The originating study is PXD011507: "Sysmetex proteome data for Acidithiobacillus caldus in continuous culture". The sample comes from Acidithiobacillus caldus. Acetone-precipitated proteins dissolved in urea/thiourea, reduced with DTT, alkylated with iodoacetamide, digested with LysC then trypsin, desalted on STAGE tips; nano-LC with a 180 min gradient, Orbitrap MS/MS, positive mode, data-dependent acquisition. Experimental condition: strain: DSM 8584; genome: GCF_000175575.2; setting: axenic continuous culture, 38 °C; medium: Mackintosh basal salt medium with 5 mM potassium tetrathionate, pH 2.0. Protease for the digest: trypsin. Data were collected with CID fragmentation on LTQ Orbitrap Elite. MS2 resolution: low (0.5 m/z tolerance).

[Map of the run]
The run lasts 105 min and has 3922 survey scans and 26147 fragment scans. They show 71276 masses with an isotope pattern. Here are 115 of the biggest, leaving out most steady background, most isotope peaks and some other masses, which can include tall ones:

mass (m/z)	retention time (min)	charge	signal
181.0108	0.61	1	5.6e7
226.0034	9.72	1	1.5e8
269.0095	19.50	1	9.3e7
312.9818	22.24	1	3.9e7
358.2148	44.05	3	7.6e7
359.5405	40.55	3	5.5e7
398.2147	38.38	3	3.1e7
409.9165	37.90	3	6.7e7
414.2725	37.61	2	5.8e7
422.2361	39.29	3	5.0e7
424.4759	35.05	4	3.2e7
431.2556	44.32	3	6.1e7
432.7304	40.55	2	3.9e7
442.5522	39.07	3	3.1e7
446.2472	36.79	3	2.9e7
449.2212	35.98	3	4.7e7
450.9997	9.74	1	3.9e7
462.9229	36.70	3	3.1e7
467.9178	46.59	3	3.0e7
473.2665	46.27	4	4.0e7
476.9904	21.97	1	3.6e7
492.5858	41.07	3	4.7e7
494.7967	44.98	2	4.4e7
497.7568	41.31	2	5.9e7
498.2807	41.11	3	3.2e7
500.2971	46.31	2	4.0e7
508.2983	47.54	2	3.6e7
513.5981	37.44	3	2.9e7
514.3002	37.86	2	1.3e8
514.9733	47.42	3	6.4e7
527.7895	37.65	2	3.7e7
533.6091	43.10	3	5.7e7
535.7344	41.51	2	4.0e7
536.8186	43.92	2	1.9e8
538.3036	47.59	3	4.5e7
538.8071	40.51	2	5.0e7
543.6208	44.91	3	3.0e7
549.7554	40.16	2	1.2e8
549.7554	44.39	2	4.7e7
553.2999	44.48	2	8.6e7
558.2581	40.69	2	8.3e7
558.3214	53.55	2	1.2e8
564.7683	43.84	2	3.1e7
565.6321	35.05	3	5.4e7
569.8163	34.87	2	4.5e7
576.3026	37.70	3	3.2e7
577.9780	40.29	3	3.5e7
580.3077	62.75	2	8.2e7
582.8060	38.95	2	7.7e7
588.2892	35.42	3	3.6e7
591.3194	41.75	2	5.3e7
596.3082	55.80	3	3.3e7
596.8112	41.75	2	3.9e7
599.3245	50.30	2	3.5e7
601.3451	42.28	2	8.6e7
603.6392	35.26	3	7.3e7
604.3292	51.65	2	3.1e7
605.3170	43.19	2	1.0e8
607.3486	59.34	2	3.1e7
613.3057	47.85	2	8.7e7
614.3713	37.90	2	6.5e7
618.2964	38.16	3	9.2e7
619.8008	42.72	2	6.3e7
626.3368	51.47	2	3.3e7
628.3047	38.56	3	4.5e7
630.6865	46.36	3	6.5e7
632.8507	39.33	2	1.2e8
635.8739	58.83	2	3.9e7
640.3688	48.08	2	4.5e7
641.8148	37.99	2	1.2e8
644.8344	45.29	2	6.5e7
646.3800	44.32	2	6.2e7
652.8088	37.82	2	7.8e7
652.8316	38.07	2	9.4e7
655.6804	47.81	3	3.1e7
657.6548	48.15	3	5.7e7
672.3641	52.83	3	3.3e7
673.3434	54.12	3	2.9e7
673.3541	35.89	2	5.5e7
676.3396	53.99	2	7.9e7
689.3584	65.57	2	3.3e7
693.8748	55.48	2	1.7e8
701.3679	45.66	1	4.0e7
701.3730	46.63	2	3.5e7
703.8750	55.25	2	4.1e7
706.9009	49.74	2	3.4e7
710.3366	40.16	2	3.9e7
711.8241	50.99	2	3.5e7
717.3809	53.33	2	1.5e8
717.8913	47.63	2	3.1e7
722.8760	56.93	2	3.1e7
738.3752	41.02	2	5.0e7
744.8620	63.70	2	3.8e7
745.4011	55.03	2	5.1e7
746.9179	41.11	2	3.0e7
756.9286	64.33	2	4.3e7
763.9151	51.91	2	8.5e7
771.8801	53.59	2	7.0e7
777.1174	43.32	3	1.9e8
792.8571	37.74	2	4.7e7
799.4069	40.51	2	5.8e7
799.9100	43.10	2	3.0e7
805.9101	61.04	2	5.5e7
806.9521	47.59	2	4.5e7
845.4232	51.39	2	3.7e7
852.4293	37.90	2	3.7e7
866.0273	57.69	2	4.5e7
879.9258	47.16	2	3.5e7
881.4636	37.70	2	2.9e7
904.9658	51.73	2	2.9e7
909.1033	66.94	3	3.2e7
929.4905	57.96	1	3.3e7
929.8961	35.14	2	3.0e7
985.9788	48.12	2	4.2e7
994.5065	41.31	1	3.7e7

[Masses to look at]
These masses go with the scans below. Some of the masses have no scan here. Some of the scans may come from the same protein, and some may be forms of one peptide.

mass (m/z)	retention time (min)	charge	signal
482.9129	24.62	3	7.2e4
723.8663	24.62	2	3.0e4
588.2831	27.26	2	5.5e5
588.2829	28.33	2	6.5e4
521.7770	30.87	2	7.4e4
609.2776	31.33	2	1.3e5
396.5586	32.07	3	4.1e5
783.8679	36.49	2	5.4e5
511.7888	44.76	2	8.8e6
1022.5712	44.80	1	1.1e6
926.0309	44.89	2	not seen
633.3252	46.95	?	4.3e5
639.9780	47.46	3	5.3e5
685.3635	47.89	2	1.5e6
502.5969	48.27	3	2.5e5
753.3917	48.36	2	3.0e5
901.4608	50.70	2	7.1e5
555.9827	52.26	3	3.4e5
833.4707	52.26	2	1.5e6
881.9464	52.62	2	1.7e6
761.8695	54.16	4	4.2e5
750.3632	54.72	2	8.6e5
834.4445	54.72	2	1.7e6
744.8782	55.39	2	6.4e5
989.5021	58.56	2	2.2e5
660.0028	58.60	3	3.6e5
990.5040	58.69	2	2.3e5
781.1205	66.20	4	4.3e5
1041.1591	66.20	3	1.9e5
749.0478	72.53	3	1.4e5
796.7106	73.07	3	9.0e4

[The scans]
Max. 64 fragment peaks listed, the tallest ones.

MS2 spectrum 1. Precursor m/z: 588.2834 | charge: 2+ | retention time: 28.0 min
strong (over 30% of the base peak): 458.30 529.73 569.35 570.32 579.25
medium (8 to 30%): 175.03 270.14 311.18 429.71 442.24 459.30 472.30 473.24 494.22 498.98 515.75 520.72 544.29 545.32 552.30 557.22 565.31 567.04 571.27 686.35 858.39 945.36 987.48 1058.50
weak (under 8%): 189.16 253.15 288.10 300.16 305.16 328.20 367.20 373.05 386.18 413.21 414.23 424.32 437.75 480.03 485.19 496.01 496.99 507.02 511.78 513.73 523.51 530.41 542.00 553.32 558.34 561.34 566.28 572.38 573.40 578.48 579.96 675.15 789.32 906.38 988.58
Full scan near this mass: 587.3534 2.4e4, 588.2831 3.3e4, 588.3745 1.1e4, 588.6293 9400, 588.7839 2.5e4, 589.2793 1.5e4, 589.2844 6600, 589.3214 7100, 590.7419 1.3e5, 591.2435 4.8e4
Annotation: 529.73 b10^2+; 579.25 precursor-H2O^2+; 987.48 b9; 494.22 b9^2+; 1058.50 b10; 472.30 y5-H2O; 557.22 b5; 686.35 b6; 429.71 b8^2+; 270.14 b2; 858.39 b8; 906.38 y9; 300.16 y3-H2O; 988.58 b9 isotope; 253.15 b2-NH3; 558.34 b5 isotope; 189.16 y2
Shortlist:
1. IRTGEEGDEAV (prob. 0.99)
From: Transcriptional regulator (BAE27_13960, A0A1E7YT49)

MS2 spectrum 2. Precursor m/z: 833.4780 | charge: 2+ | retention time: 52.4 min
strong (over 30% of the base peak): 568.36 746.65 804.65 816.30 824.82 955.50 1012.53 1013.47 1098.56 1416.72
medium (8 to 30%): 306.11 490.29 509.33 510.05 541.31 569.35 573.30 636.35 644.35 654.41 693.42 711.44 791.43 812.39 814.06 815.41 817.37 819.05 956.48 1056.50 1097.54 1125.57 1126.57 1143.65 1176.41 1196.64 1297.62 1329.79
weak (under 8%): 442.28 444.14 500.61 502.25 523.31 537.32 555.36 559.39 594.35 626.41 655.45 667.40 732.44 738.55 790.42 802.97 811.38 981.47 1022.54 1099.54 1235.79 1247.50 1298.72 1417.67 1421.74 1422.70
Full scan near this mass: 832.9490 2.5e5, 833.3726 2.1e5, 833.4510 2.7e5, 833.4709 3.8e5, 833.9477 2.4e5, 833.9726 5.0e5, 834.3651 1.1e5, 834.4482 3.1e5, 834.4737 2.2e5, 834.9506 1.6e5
Annotation: 1012.53 y10; 824.82 precursor-H2O^2+; 955.50 y9; 1013.47 y10 isotope; 1125.57 y11; 654.41 b7; 956.48 y9 isotope; 1126.57 y11 isotope; 711.44 b8; 573.30 y5; 644.35 y6; 636.35 b7-H2O; 541.31 b6; 1297.62 y13; 693.42 b8-H2O; 1196.64 y12; 655.45 b7 isotope; 1022.54 b11; 1298.72 y13 isotope; 790.42 b9-H2O; 523.31 b6-H2O; 502.25 y4; 555.36 y5-H2O; 442.28 a5; 1235.79 b14
Shortlist:
1. VLGVTALGPDVAAAQQR (prob. 0.90)
From: Phosphoribosylamine--glycine ligase (purD, A0A1E7YZX6)

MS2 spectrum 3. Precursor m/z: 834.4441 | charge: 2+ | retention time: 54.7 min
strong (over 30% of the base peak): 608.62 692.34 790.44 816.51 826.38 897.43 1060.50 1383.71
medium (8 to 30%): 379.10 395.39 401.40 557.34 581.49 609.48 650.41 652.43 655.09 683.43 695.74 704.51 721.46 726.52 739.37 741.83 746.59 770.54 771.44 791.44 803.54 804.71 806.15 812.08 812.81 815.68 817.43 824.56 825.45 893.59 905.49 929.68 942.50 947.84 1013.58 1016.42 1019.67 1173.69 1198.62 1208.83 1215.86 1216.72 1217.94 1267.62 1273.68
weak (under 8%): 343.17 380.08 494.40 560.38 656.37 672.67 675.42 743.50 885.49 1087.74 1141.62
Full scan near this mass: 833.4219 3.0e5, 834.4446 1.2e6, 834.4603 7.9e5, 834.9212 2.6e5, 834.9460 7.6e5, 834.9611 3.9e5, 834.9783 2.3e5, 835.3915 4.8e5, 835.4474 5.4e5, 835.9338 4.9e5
Annotation: 692.34 y13^2+; 897.43 y9; 1060.50 y10; 826.38 y8; 1383.71 y13; 824.56 b8-H2O; 741.83 y14^2+; 739.37 y7; 652.43 y6; 771.44 b7; 1173.69 y11; 1273.68 b13; 1016.42 b10; 1087.74 b11; 494.40 y4; 743.50 a7
Shortlist:
1. ANVPLLYASSASVYGR (prob. 0.99)
From: ADP-L-glycero-D-manno-heptose-6-epimerase (hldD, A0A1E7YJJ1)

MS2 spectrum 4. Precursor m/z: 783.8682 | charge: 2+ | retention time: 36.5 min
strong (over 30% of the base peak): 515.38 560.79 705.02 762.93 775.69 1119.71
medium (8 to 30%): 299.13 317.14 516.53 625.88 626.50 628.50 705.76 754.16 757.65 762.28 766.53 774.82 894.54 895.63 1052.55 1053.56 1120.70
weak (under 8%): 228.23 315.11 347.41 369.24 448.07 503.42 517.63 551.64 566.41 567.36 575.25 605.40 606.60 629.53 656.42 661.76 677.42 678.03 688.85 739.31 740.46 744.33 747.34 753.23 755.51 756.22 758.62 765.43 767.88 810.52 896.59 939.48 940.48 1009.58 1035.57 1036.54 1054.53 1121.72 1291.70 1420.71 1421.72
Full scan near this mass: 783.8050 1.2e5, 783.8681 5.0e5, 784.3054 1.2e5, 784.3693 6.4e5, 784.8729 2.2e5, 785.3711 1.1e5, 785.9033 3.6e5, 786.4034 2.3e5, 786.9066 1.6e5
Annotation: 560.79 y10^2+; 705.02 y13^2+; 1119.71 y10; 515.38 y5; 1120.70 y10 isotope; 1052.55 b9; 1053.56 b9 isotope; 894.54 y8; 516.53 y5 isotope; 317.14 b3; 625.88 y11^2+; 774.82 precursor-H2O^2+; 628.50 y6; 299.13 b3-H2O; 757.65 y7; 895.63 y8 isotope; 939.48 b8; 1035.57 b9-NH3; 1291.70 b12; 740.46 y7-NH3; 228.23 b2-H2O; 758.62 y7 isotope; 1036.54 b9-NH3 isotope; 1420.71 b13; 1421.72 b13 isotope; 656.42 b6-NH3; 347.41 y3; 940.48 b8 isotope; 810.52 b7; 629.53 y6 isotope
Shortlist:
1. [+43.0058]-DSAMPQHEIPAAEK (prob. 0.70)
From: Pilus assembly protein FimV (BAE27_00580, A0A1E7YR21), if the peptide is right

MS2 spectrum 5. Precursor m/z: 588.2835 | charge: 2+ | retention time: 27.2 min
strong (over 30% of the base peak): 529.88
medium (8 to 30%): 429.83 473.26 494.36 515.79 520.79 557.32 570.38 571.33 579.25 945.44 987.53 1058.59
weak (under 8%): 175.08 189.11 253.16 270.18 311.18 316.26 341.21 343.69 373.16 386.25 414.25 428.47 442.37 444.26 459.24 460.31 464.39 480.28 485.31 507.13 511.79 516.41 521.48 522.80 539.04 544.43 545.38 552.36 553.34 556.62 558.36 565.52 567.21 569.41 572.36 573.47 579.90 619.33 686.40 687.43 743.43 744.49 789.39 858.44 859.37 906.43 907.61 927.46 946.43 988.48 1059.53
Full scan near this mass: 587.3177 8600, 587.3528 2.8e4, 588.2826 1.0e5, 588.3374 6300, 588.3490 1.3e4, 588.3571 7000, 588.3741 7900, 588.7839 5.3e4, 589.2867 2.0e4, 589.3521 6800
The same precursor as scan 1. Shared peaks include that scan's b8, b8^2+, b9, b9^2+, b10, b10^2+, y2 and y9.
Annotation: 529.88 b10^2+; 494.36 b9^2+; 987.53 b9; 579.25 precursor-H2O^2+; 520.79 b10-H2O^2+; 1058.59 b10; 557.32 b5; 429.83 b8^2+; 686.40 b6; 270.18 b2; 906.43 y9; 858.44 b8; 988.48 b9 isotope; 253.16 b2-NH3; 1059.53 b10 isotope; 189.11 y2; 619.33 y6; 743.43 b7; 687.43 b6 isotope; 558.36 b5 isotope; 859.37 b8 isotope; 907.61 y9 isotope
Shortlist:
1. IRTGEEGDEAV (prob. 0.99)
From: Transcriptional regulator (BAE27_13960, A0A1E7YT49)

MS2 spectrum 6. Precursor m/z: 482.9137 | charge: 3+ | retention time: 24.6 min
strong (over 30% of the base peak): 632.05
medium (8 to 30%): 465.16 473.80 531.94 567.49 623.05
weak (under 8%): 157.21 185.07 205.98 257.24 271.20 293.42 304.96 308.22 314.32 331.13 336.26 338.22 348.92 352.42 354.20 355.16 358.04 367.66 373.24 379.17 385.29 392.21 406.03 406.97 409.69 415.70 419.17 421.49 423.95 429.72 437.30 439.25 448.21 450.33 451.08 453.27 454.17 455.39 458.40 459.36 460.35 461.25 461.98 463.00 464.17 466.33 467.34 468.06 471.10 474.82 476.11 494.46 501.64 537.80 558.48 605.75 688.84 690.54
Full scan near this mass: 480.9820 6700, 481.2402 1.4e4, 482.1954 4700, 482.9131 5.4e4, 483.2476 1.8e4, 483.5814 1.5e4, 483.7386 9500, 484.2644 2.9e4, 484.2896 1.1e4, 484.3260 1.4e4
Annotation: 632.05 y11^2+; 567.49 y10^2+; 623.05 y11-H2O^2+; 531.94 y9^2+; 460.35 y4; 185.07 b2; 467.34 y8^2+; 494.46 b9^2+; 314.32 b3; 373.24 y3; 461.25 y4 isotope
Shortlist:
1. ALEAESRTESPTR (prob. 0.99)
From: Pilus assembly protein FimV (BAE27_00580, A0A1E7YR21)

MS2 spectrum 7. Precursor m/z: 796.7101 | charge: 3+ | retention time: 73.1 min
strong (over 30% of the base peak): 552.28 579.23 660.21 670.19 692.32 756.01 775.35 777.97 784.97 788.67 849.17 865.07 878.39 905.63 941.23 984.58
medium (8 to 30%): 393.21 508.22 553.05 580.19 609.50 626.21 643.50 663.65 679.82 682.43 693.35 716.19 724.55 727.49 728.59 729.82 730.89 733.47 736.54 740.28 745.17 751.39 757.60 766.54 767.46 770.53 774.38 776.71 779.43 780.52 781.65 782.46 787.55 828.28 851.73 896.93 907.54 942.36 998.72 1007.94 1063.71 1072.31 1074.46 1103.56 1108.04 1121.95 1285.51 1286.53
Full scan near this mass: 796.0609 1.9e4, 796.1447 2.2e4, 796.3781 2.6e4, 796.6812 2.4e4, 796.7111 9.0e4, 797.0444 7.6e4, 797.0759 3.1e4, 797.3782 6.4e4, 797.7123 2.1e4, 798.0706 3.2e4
Annotation: 905.63 b15^2+; 849.17 b14^2+; 941.23 b16^2+; 579.23 y5; 552.28 y9^2+; 865.07 y15^2+; 692.32 y6; 660.21 b5; 878.39 y7; 756.01 b13^2+; 1285.51 b11; 998.72 b17^2+; 508.22 y4; 1103.56 y9; 724.55 y12^2+; 1286.53 b11 isotope; 393.21 y3; 828.28 b7; 580.19 y5 isotope; 643.50 b11^2+; 693.35 y6 isotope
Shortlist:
1. DMHYIPALNDDPQWIADFAR (prob. 0.99)
From: Ferrochelatase (hemH, A0A1E7YK72)

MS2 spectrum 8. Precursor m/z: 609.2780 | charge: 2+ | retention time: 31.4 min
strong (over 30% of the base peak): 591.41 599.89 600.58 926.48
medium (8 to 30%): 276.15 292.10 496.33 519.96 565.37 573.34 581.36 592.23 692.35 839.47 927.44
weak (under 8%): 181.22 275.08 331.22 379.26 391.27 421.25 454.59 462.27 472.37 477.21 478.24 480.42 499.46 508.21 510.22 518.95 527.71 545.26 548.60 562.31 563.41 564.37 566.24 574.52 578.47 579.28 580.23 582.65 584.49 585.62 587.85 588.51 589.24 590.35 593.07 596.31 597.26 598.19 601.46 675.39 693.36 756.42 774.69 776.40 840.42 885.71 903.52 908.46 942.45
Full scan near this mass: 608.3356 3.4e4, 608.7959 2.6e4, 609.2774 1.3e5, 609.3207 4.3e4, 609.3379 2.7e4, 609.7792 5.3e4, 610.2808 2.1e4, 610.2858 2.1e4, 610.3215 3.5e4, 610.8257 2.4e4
Annotation: 600.58 precursor-H2O^2+; 591.41 y5; 926.48 y8; 292.10 b2; 592.23 y5 isotope; 927.44 y8 isotope; 573.34 y5-H2O; 692.35 y6; 276.15 y2; 839.47 y7; 675.39 y6-NH3; 275.08 b2-NH3; 942.45 b8; 462.27 y4; 508.21 b4-H2O; 908.46 y8-H2O; 756.42 b6; 379.26 b3; 391.27 y3; 574.52 y5-H2O isotope; 693.36 y6 isotope; 840.42 y7 isotope
Shortlist:
1. YQSFTEADTR (prob. 0.99)
From: ADP-L-glycero-D-manno-heptose-6-epimerase (hldD, A0A1E7YJJ1)

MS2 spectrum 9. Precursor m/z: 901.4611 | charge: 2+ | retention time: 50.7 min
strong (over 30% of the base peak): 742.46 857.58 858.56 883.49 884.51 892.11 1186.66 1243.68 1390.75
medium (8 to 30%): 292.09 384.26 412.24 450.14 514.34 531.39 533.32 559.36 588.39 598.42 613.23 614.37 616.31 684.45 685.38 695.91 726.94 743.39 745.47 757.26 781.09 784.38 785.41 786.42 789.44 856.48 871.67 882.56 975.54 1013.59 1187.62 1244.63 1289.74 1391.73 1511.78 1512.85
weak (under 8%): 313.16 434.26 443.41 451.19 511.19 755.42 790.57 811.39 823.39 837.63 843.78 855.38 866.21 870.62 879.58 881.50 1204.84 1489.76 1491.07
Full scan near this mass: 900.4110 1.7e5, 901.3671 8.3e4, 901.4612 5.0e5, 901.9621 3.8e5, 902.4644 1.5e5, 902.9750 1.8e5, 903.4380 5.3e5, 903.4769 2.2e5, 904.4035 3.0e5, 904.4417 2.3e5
Annotation: 1243.68 y13; 1186.66 y12; 1390.75 y14; 892.11 precursor-H2O^2+; 1244.63 y13 isotope; 1391.73 y14 isotope; 789.44 y8; 695.91 y14^2+; 745.47 y15^2+; 559.36 b6; 1187.62 y12 isotope; 384.26 a5; 781.09 y16^2+; 598.42 b7-H2O; 1511.78 b16; 412.24 b5; 616.31 b7; 1013.59 b11; 975.54 y10; 533.32 y5; 588.39 a7; 531.39 a6; 1512.85 b16 isotope; 866.21 y18^2+; 837.63 y17^2+; 313.16 b4; 790.57 y8 isotope; 1489.76 y15; 881.50 b10-NH3; 870.62 a10
Shortlist:
1. AGIAVFGPNADGAQLEGSK (prob. 0.99)
From: Phosphoribosylamine--glycine ligase (purD, A0A1E7YZX6)

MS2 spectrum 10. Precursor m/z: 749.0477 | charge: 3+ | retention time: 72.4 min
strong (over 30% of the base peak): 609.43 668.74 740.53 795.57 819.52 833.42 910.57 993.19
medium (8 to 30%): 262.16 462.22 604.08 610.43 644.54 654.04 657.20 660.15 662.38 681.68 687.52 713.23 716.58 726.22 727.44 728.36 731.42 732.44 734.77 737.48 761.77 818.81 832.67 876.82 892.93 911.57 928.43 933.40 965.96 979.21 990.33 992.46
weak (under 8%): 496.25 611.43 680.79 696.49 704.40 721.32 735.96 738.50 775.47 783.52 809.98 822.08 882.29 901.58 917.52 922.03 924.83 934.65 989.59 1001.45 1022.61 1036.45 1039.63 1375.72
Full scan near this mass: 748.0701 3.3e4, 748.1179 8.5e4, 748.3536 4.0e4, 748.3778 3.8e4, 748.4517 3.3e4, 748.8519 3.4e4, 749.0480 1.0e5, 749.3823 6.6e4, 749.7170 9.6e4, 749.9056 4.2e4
Annotation: 668.74 y11^2+; 609.43 b5; 795.57 b7; 910.57 b8; 604.08 y10^2+; 892.93 b15^2+; 610.43 b5 isotope; 928.43 b16^2+; 911.57 b8 isotope; 818.81 y14^2+ or b14-H2O^2+; 992.46 b17^2+; 262.16 y2; 876.82 y15^2+; 933.40 y16^2+; 662.38 b17^3+; 726.22 y12^2+; 687.52 y6-NH3; 462.22 y4; 989.59 y17^2+; 1036.45 b18^2+; 809.98 y14-H2O^2+; 696.49 b6; 1022.61 b9-NH3; 1039.63 b9; 704.40 y6
Shortlist:
1. [-17.0265]-QRLLDSVDEQFRALEAESR (prob. 0.99)
From: Pilus assembly protein FimV (BAE27_00580, A0A1E7YR21)

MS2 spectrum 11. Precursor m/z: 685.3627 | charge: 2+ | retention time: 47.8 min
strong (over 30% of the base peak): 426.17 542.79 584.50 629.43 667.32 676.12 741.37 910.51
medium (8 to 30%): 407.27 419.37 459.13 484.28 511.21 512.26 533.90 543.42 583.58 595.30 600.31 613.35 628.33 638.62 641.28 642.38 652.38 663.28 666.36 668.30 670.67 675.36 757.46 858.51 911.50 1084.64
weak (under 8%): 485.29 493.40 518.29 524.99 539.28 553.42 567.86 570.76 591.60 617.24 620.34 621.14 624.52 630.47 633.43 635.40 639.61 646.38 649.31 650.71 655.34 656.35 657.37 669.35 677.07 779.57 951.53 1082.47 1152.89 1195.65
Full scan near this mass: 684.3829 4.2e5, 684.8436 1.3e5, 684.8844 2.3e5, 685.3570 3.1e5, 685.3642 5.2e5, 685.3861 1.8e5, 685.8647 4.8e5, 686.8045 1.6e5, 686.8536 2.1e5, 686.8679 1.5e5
Annotation: 542.79 y9^2+; 676.12 precursor-H2O^2+; 629.43 y5; 741.37 b7; 858.51 y7; 757.46 y6; 600.31 y10^2+; 1084.64 y9; 484.28 a5; 595.30 b6-H2O; 613.35 b6; 419.37 y3; 512.26 b5; 630.47 y5 isotope; 1195.65 b11; 951.53 b9; 1082.47 b10
Shortlist:
1. LGDPETQPLMLR (prob. 0.99)
From: Phosphoribosylamine--glycine ligase (purD, A0A1E7YZX6)

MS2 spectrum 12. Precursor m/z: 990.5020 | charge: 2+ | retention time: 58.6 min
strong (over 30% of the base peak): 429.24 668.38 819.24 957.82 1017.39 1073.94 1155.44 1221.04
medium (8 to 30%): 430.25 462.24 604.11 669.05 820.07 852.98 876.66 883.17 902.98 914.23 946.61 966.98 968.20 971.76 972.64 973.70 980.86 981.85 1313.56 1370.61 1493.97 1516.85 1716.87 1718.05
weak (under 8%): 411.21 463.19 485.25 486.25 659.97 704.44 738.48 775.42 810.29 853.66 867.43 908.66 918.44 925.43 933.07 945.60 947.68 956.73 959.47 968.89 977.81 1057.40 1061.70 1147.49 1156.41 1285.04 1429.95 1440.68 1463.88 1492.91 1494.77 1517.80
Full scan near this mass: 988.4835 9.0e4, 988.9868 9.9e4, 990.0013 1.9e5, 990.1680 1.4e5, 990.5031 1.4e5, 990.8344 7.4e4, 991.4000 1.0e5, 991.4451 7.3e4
Annotation: 819.24 y14^2+; 668.38 y11^2+; 429.24 b4; 462.24 y4; 1370.61 b12-NH3; 1718.05 b15 isotope; 876.66 y15^2+; 604.11 y10^2+; 430.25 b4 isotope; 1516.85 b13; 1716.87 b15; 775.42 y7; 1517.80 b13 isotope; 463.19 y4 isotope; 411.21 b4-H2O; 933.07 y16^2+; 704.44 y6; 867.43 y15-H2O^2+
Shortlist:
1. LLDSVDEQFRALEAESR as its M+2 isotope (prob. 0.98)
From: Pilus assembly protein FimV (BAE27_00580, A0A1E7YR21)

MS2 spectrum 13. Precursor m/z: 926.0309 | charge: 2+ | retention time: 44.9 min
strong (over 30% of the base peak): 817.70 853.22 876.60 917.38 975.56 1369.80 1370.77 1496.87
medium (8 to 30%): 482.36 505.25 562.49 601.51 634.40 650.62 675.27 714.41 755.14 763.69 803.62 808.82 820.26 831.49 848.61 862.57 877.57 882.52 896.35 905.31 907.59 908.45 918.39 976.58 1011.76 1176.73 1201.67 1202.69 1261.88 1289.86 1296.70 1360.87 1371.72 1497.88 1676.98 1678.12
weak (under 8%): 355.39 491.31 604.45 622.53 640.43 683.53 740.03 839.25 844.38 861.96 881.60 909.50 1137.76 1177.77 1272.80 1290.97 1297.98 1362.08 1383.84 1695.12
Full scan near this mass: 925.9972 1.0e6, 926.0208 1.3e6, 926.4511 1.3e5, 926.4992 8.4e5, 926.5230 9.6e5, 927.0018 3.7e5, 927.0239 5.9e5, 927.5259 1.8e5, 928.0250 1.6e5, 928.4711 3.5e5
Annotation: no assignments
Shortlist: unknown

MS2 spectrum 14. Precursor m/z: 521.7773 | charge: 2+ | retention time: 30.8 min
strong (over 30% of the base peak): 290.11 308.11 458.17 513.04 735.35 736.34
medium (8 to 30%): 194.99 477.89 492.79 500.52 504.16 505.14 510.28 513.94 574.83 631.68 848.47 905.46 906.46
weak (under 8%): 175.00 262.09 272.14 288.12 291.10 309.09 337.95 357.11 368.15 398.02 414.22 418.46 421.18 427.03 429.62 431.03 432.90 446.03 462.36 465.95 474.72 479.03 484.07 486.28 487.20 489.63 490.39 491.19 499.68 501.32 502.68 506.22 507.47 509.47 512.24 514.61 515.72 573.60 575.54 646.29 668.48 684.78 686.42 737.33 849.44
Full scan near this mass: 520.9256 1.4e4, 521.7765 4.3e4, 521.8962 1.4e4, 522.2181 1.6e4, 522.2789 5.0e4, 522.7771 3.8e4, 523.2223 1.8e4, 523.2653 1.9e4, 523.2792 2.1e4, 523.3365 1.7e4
Annotation: 735.35 y7; 513.04 precursor-H2O^2+; 290.11 b3-H2O; 736.34 y7 isotope; 308.11 b3; 194.99 b2; 848.47 y8; 905.46 y9; 906.46 y9 isotope; 849.44 y8 isotope; 368.15 y7^2+; 175.00 y1
Shortlist:
1. HGLPTAAYGR (prob. 0.99)
From: Phosphoribosylamine--glycine ligase (purD, A0A1E7YZX6)

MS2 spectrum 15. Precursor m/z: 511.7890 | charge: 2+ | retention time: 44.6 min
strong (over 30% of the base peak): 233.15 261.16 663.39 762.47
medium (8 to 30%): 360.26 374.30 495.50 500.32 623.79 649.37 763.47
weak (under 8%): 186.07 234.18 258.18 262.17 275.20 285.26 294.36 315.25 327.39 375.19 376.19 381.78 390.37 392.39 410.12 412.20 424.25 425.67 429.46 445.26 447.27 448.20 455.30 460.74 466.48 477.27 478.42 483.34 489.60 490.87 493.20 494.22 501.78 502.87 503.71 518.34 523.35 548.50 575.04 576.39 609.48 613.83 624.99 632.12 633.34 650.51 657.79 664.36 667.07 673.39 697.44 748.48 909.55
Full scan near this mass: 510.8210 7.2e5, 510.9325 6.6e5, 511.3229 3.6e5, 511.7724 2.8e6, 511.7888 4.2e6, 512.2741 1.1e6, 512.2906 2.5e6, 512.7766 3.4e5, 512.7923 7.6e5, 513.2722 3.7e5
Annotation: 762.47 y6; 261.16 b2; 663.39 y5; 233.15 a2; 500.32 y4; 763.47 y6 isotope; 360.26 b3; 455.30 y7^2+; 664.36 y5 isotope; 381.78 y6^2+; 909.55 y7; 523.35 b4; 483.34 y4-NH3
Shortlist:
1. IFVYPVER (prob. 0.95)
From: Transcriptional regulator (BAE27_13960, A0A1E7YT49)

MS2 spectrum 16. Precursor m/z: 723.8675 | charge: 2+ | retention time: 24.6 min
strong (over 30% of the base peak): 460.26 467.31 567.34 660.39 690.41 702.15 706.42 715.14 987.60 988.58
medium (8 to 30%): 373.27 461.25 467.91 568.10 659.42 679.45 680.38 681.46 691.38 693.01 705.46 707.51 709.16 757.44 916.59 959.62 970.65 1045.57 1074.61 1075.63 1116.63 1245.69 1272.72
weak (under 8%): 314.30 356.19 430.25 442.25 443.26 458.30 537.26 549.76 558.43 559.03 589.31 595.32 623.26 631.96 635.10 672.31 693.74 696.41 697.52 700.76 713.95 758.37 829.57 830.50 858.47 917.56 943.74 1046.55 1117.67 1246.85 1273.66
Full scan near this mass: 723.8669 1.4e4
Same neutral mass as scan 6, at another charge and at about the same time. Shared peaks include scan 6's b3, y3, y4, y8^2+, y10^2+ and y11^2+.
Annotation: 715.14 precursor-H2O^2+; 460.26 y4; 467.31 y8^2+; 987.60 b9; 567.34 y10^2+; 988.58 b9 isotope; 690.41 y6; 916.59 y8-NH3; 1074.61 b10; 1116.63 y10-NH3; 1045.57 y9-NH3; 1272.72 b12; 461.25 y4 isotope; 1075.63 b10 isotope; 1245.69 y11-NH3; 373.27 y3; 691.38 y6 isotope; 757.44 b7; 679.45 y12-H2O^2+; 631.96 y11^2+; 1117.67 y10-NH3 isotope; 1273.66 b12 isotope; 314.30 b3; 829.57 y7-NH3; 443.26 y4-NH3; 356.19 y3-NH3; 1246.85 y11-NH3 isotope; 589.31 y5; 917.56 y8-NH3 isotope; 442.25 y4-H2O; 758.37 b7 isotope; 858.47 b8
Shortlist:
1. ALEAESRTESPTR (prob. 0.99)
From: Pilus assembly protein FimV (BAE27_00580, A0A1E7YR21)

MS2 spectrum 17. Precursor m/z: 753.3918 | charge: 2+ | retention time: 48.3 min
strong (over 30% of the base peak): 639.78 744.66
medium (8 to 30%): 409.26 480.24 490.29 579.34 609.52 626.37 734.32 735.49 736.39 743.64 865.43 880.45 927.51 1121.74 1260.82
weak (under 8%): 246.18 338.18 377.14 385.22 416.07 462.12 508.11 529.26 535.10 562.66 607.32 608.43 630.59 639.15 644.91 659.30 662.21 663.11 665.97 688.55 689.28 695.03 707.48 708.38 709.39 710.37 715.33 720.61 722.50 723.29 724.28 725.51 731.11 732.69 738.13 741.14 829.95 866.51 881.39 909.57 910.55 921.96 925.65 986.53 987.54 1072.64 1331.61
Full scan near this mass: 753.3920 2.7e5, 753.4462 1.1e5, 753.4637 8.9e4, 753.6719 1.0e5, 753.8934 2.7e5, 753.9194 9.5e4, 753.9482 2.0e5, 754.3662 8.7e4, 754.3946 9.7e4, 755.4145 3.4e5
Annotation: 744.66 precursor-H2O^2+; 880.45 y7; 626.37 b5; 579.34 y4; 927.51 b8; 609.52 b5-NH3; 909.57 b8-H2O; 608.43 b5-H2O; 1331.61 b11; 881.39 y7 isotope
Shortlist:
1. QRLLDSVDEQFR (prob. 0.85)
From: Pilus assembly protein FimV (BAE27_00580, A0A1E7YR21)

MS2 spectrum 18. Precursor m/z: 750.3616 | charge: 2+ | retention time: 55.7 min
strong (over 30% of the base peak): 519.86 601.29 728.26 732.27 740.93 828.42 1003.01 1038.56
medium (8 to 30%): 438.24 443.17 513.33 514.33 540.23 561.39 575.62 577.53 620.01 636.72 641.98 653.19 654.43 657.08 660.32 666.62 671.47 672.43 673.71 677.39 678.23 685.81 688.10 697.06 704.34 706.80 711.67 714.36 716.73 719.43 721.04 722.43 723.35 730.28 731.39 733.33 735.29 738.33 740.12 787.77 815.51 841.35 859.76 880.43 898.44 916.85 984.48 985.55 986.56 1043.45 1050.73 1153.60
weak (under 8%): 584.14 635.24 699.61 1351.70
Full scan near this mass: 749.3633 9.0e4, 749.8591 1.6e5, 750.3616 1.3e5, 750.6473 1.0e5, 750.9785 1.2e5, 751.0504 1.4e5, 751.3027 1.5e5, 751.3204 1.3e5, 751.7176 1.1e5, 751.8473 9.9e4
Annotation: 740.93 precursor-H2O^2+; 1038.56 y9; 601.29 y5; 828.42 y7; 519.86 y9^2+; 880.43 b8-H2O; 714.36 y6; 438.24 y4; 653.19 b6-H2O; 540.23 b5-H2O; 577.53 y10^2+; 1153.60 y10; 1043.45 b9-H2O; 641.98 y11^2+; 898.44 b8; 443.17 b4-H2O; 584.14 y5-NH3; 1351.70 y12-H2O
Shortlist:
1. ESEDPLNIYGFSK as its M+1 isotope (prob. 0.99)
From: ADP-L-glycero-D-manno-heptose-6-epimerase (hldD, A0A1E7YJJ1)

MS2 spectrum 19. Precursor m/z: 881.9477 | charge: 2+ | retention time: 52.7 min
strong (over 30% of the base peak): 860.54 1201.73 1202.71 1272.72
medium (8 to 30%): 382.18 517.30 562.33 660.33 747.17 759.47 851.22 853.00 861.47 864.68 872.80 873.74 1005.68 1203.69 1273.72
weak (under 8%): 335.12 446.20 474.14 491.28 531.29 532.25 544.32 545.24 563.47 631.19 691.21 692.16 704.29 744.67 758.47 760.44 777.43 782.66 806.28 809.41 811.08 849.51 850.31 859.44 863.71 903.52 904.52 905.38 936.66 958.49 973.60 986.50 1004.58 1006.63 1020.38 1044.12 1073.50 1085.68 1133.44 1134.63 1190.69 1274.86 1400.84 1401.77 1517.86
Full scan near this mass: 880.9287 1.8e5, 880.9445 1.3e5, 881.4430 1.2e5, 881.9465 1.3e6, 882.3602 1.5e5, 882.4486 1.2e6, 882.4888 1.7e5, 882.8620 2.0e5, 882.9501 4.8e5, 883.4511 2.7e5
Annotation: 1201.73 y11; 1202.71 y11 isotope; 1272.72 y12; 860.54 y8; 562.33 b6; 1273.72 y12 isotope; 872.80 precursor-H2O^2+; 660.33 y6; 861.47 y8 isotope; 759.47 y7; 973.60 y9; 491.28 b5; 760.44 y7 isotope; 545.24 b6-NH3; 531.29 y5; 903.52 b9; 563.47 b6 isotope; 811.08 y15^2+; 986.50 b10-H2O; 544.32 b6-H2O; 1085.68 b11-H2O; 1004.58 b10; 1517.86 b15; 904.52 b9 isotope
Shortlist:
1. AAGYQAPMLTVEEGVAR (prob. 0.99)
From: ADP-L-glycero-D-manno-heptose-6-epimerase (hldD, A0A1E7YJJ1)

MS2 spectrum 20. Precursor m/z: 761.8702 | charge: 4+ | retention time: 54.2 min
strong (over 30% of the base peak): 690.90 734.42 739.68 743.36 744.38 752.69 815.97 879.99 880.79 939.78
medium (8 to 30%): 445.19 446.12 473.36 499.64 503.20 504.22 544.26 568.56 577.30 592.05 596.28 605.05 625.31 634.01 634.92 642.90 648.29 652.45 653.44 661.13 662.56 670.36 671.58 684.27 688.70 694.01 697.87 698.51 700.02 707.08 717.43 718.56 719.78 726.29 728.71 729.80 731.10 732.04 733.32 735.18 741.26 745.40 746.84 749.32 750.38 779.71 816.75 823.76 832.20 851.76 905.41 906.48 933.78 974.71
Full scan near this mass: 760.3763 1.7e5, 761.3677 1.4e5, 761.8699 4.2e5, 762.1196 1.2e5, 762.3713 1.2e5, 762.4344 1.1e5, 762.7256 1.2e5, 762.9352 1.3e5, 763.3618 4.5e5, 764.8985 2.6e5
Annotation: 939.78 y27^3+; 815.97 y14^2+; 879.99 y16^2+; 744.38 y6; 690.90 y12^2+; 707.08 b15^2+; 851.76 y15^2+; 671.58 b14^2+; 670.36 b6; 745.40 y6 isotope
Shortlist:
1. LLDGDRGPNTGGMGAYSPTPILDTHMAER as its M+2 isotope (prob. 0.85)
From: Phosphoribosylamine--glycine ligase (purD, A0A1E7YZX6)

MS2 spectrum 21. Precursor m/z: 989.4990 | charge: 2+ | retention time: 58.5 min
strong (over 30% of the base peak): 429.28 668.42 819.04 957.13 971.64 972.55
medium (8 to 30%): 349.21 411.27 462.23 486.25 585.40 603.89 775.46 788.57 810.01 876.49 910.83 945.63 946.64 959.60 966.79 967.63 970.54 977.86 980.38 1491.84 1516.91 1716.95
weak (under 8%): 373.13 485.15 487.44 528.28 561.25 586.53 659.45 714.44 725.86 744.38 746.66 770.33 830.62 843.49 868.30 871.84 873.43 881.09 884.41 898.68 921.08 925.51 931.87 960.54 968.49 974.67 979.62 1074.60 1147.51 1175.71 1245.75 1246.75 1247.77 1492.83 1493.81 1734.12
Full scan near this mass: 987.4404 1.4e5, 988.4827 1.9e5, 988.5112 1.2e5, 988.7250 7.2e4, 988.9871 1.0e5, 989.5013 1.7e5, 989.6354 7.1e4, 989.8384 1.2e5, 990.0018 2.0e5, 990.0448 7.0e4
Relative to scan 10, the neutral mass is about 267.14 Da lighter. The peaks in common include that scan's y4, y10^2+, y11^2+, y12^2+ and y15^2+. Moved by the same mass: that scan's b6 to 429.28 (b4 here), b7 to 528.28 (b5 here).
Annotation: 429.28 b4; 819.04 y14^2+; 668.42 y11^2+; 980.38 precursor-H2O^2+; 462.23 y4; 1716.95 b15; 775.46 y7; 810.01 y14-H2O^2+; 411.27 b4-H2O; 876.49 y15^2+; 1516.91 b13; 603.89 y10^2+; 1246.75 a11; 1175.71 a10; 528.28 b5; 744.38 a7; 373.13 y3-H2O; 725.86 y12^2+
Shortlist:
1. LLDSVDEQFRALEAESR (prob. 0.95)
From: Pilus assembly protein FimV (BAE27_00580, A0A1E7YR21)

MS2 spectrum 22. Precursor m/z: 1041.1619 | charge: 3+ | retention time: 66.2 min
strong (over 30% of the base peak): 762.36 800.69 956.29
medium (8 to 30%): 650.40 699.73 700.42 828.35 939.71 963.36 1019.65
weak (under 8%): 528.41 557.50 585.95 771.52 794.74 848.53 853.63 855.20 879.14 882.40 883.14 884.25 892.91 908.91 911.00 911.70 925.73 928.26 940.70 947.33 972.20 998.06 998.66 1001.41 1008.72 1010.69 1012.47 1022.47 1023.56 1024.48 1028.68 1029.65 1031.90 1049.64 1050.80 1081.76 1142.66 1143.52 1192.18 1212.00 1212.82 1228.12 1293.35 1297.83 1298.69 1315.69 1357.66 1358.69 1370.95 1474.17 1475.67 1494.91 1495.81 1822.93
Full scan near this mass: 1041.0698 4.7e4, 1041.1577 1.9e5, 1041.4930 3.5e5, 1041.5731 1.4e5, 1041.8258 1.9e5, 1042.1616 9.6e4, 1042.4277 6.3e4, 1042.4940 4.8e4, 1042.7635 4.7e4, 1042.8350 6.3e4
Annotation: 800.69 y21^3+; 762.36 y20^3+; 700.42 y18^3+; 828.35 y7; 650.40 y11^2+; 963.36 y25^3+; 1297.83 b23^2+; 585.95 y10^2+; 1142.66 y20^2+; 1474.17 b26^2+; 771.52 y13^2+; 528.41 y4; 1049.64 y18^2+; 1822.93 b16; 1212.00 b21^2+
Shortlist:
1. AYLEMDDADSARELLEEVSREGNPQQR (prob. 0.90)
From: Pilus assembly protein FimV (BAE27_00580, A0A1E7YR21)

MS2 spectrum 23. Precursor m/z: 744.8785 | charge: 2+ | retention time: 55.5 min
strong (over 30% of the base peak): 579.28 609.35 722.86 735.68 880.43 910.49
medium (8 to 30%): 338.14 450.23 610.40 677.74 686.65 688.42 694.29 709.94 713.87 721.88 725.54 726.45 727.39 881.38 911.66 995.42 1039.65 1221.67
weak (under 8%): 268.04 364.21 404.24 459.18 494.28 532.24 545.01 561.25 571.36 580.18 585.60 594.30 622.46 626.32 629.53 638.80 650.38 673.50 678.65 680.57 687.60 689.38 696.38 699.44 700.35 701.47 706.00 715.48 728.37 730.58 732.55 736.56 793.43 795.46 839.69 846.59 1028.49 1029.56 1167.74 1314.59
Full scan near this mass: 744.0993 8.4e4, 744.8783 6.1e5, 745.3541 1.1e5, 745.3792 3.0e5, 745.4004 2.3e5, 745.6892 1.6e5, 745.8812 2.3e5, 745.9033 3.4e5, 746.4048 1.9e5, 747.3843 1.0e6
Compared with scan 17, this peptide measures about 17.03 Da lighter. Shared peaks include scan 17's y4 and y7. Moved by the same mass: scan 17's b5 to 609.35, b8 to 910.49, b11 to 1314.59.
Annotation: 609.35 b5; 880.43 y7; 735.68 precursor-H2O^2+; 910.49 b8; 579.28 y4; 1039.65 b9; 995.42 y8; 881.38 y7 isotope; 450.23 y3; 1221.67 y10; 610.40 b5 isotope; 911.66 b8 isotope; 694.29 y5; 795.46 b7; 268.04 b2; 364.21 b3-NH3; 793.43 y6; 561.25 y4-H2O; 580.18 y4 isotope; 494.28 b4; 1314.59 b11; 696.38 b6
Shortlist:
1. [-17.0265]-QRLLDSVDEQFR (prob. 0.99)
From: Pilus assembly protein FimV (BAE27_00580, A0A1E7YR21)

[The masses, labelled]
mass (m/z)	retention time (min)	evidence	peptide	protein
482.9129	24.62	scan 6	ALEAESRTESPTR	Pilus assembly protein FimV (A0A1E7YR21)
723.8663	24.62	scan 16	ALEAESRTESPTR	Pilus assembly protein FimV (A0A1E7YR21)
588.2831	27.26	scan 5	IRTGEEGDEAV	Transcriptional regulator (A0A1E7YT49)
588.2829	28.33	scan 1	IRTGEEGDEAV	Transcriptional regulator (A0A1E7YT49)
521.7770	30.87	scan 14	HGLPTAAYGR	purD
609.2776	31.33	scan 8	YQSFTEADTR	hldD
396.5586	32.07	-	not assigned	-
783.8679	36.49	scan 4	[+43.0058]-DSAMPQHEIPAAEK (uncertain)	Pilus assembly protein FimV (A0A1E7YR21), if the peptide is right
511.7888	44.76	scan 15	IFVYPVER	Transcriptional regulator (A0A1E7YT49)
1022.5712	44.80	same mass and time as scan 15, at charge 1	IFVYPVER	Transcriptional regulator (A0A1E7YT49)
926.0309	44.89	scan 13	not assigned	-
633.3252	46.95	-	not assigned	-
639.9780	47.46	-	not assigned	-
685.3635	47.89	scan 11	LGDPETQPLMLR	purD
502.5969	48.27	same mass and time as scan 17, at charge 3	QRLLDSVDEQFR	Pilus assembly protein FimV (A0A1E7YR21)
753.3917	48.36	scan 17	QRLLDSVDEQFR	Pilus assembly protein FimV (A0A1E7YR21)
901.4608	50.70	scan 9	AGIAVFGPNADGAQLEGSK	purD
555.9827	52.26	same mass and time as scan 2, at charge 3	VLGVTALGPDVAAAQQR	purD
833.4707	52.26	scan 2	VLGVTALGPDVAAAQQR	purD
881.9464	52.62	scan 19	AAGYQAPMLTVEEGVAR	hldD
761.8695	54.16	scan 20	LLDGDRGPNTGGMGAYSPTPILDTHMAER as its M+2 isotope	purD
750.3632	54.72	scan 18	ESEDPLNIYGFSK as its M+1 isotope	hldD
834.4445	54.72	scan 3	ANVPLLYASSASVYGR	hldD
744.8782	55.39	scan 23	[-17.0265]-QRLLDSVDEQFR	Pilus assembly protein FimV (A0A1E7YR21)
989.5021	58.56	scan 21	LLDSVDEQFRALEAESR	Pilus assembly protein FimV (A0A1E7YR21)
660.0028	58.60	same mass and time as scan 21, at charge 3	LLDSVDEQFRALEAESR	Pilus assembly protein FimV (A0A1E7YR21)
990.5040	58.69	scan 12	LLDSVDEQFRALEAESR as its M+2 isotope	Pilus assembly protein FimV (A0A1E7YR21)
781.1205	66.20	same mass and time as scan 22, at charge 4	AYLEMDDADSARELLEEVSREGNPQQR	Pilus assembly protein FimV (A0A1E7YR21)
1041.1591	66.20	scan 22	AYLEMDDADSARELLEEVSREGNPQQR	Pilus assembly protein FimV (A0A1E7YR21)
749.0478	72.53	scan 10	[-17.0265]-QRLLDSVDEQFRALEAESR	Pilus assembly protein FimV (A0A1E7YR21)
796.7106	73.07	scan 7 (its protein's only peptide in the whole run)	DMHYIPALNDDPQWIADFAR	hemH (rests on one peptide)

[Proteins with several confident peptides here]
- Scans 1, 5 and 15: 2 peptides of Transcriptional regulator (BAE27_13960, A0A1E7YT49). These scans cover residues 91-98 and 102-112 of its 112 residues.
- Scans 2, 9, 11, 14 and 20: 5 peptides of Phosphoribosylamine--glycine ligase (purD, A0A1E7YZX6). These scans cover residues 88-106, 116-125, 212-240, 284-295 and 375-391 of its 416 residues.
- Scans 3, 8, 18 and 19: 4 peptides of ADP-L-glycero-D-manno-heptose-6-epimerase (hldD, A0A1E7YJJ1). These scans cover residues 106-121, 130-142, 290-299 and 303-319 of its 329 residues.
- Scans 6, 10, 12, 16, 17, 21, 22 and 23: 5 peptides of Pilus assembly protein FimV (BAE27_00580, A0A1E7YR21). These scans cover residues 709-733 and 783-809 of its 819 residues. Scan 4 may belong here too.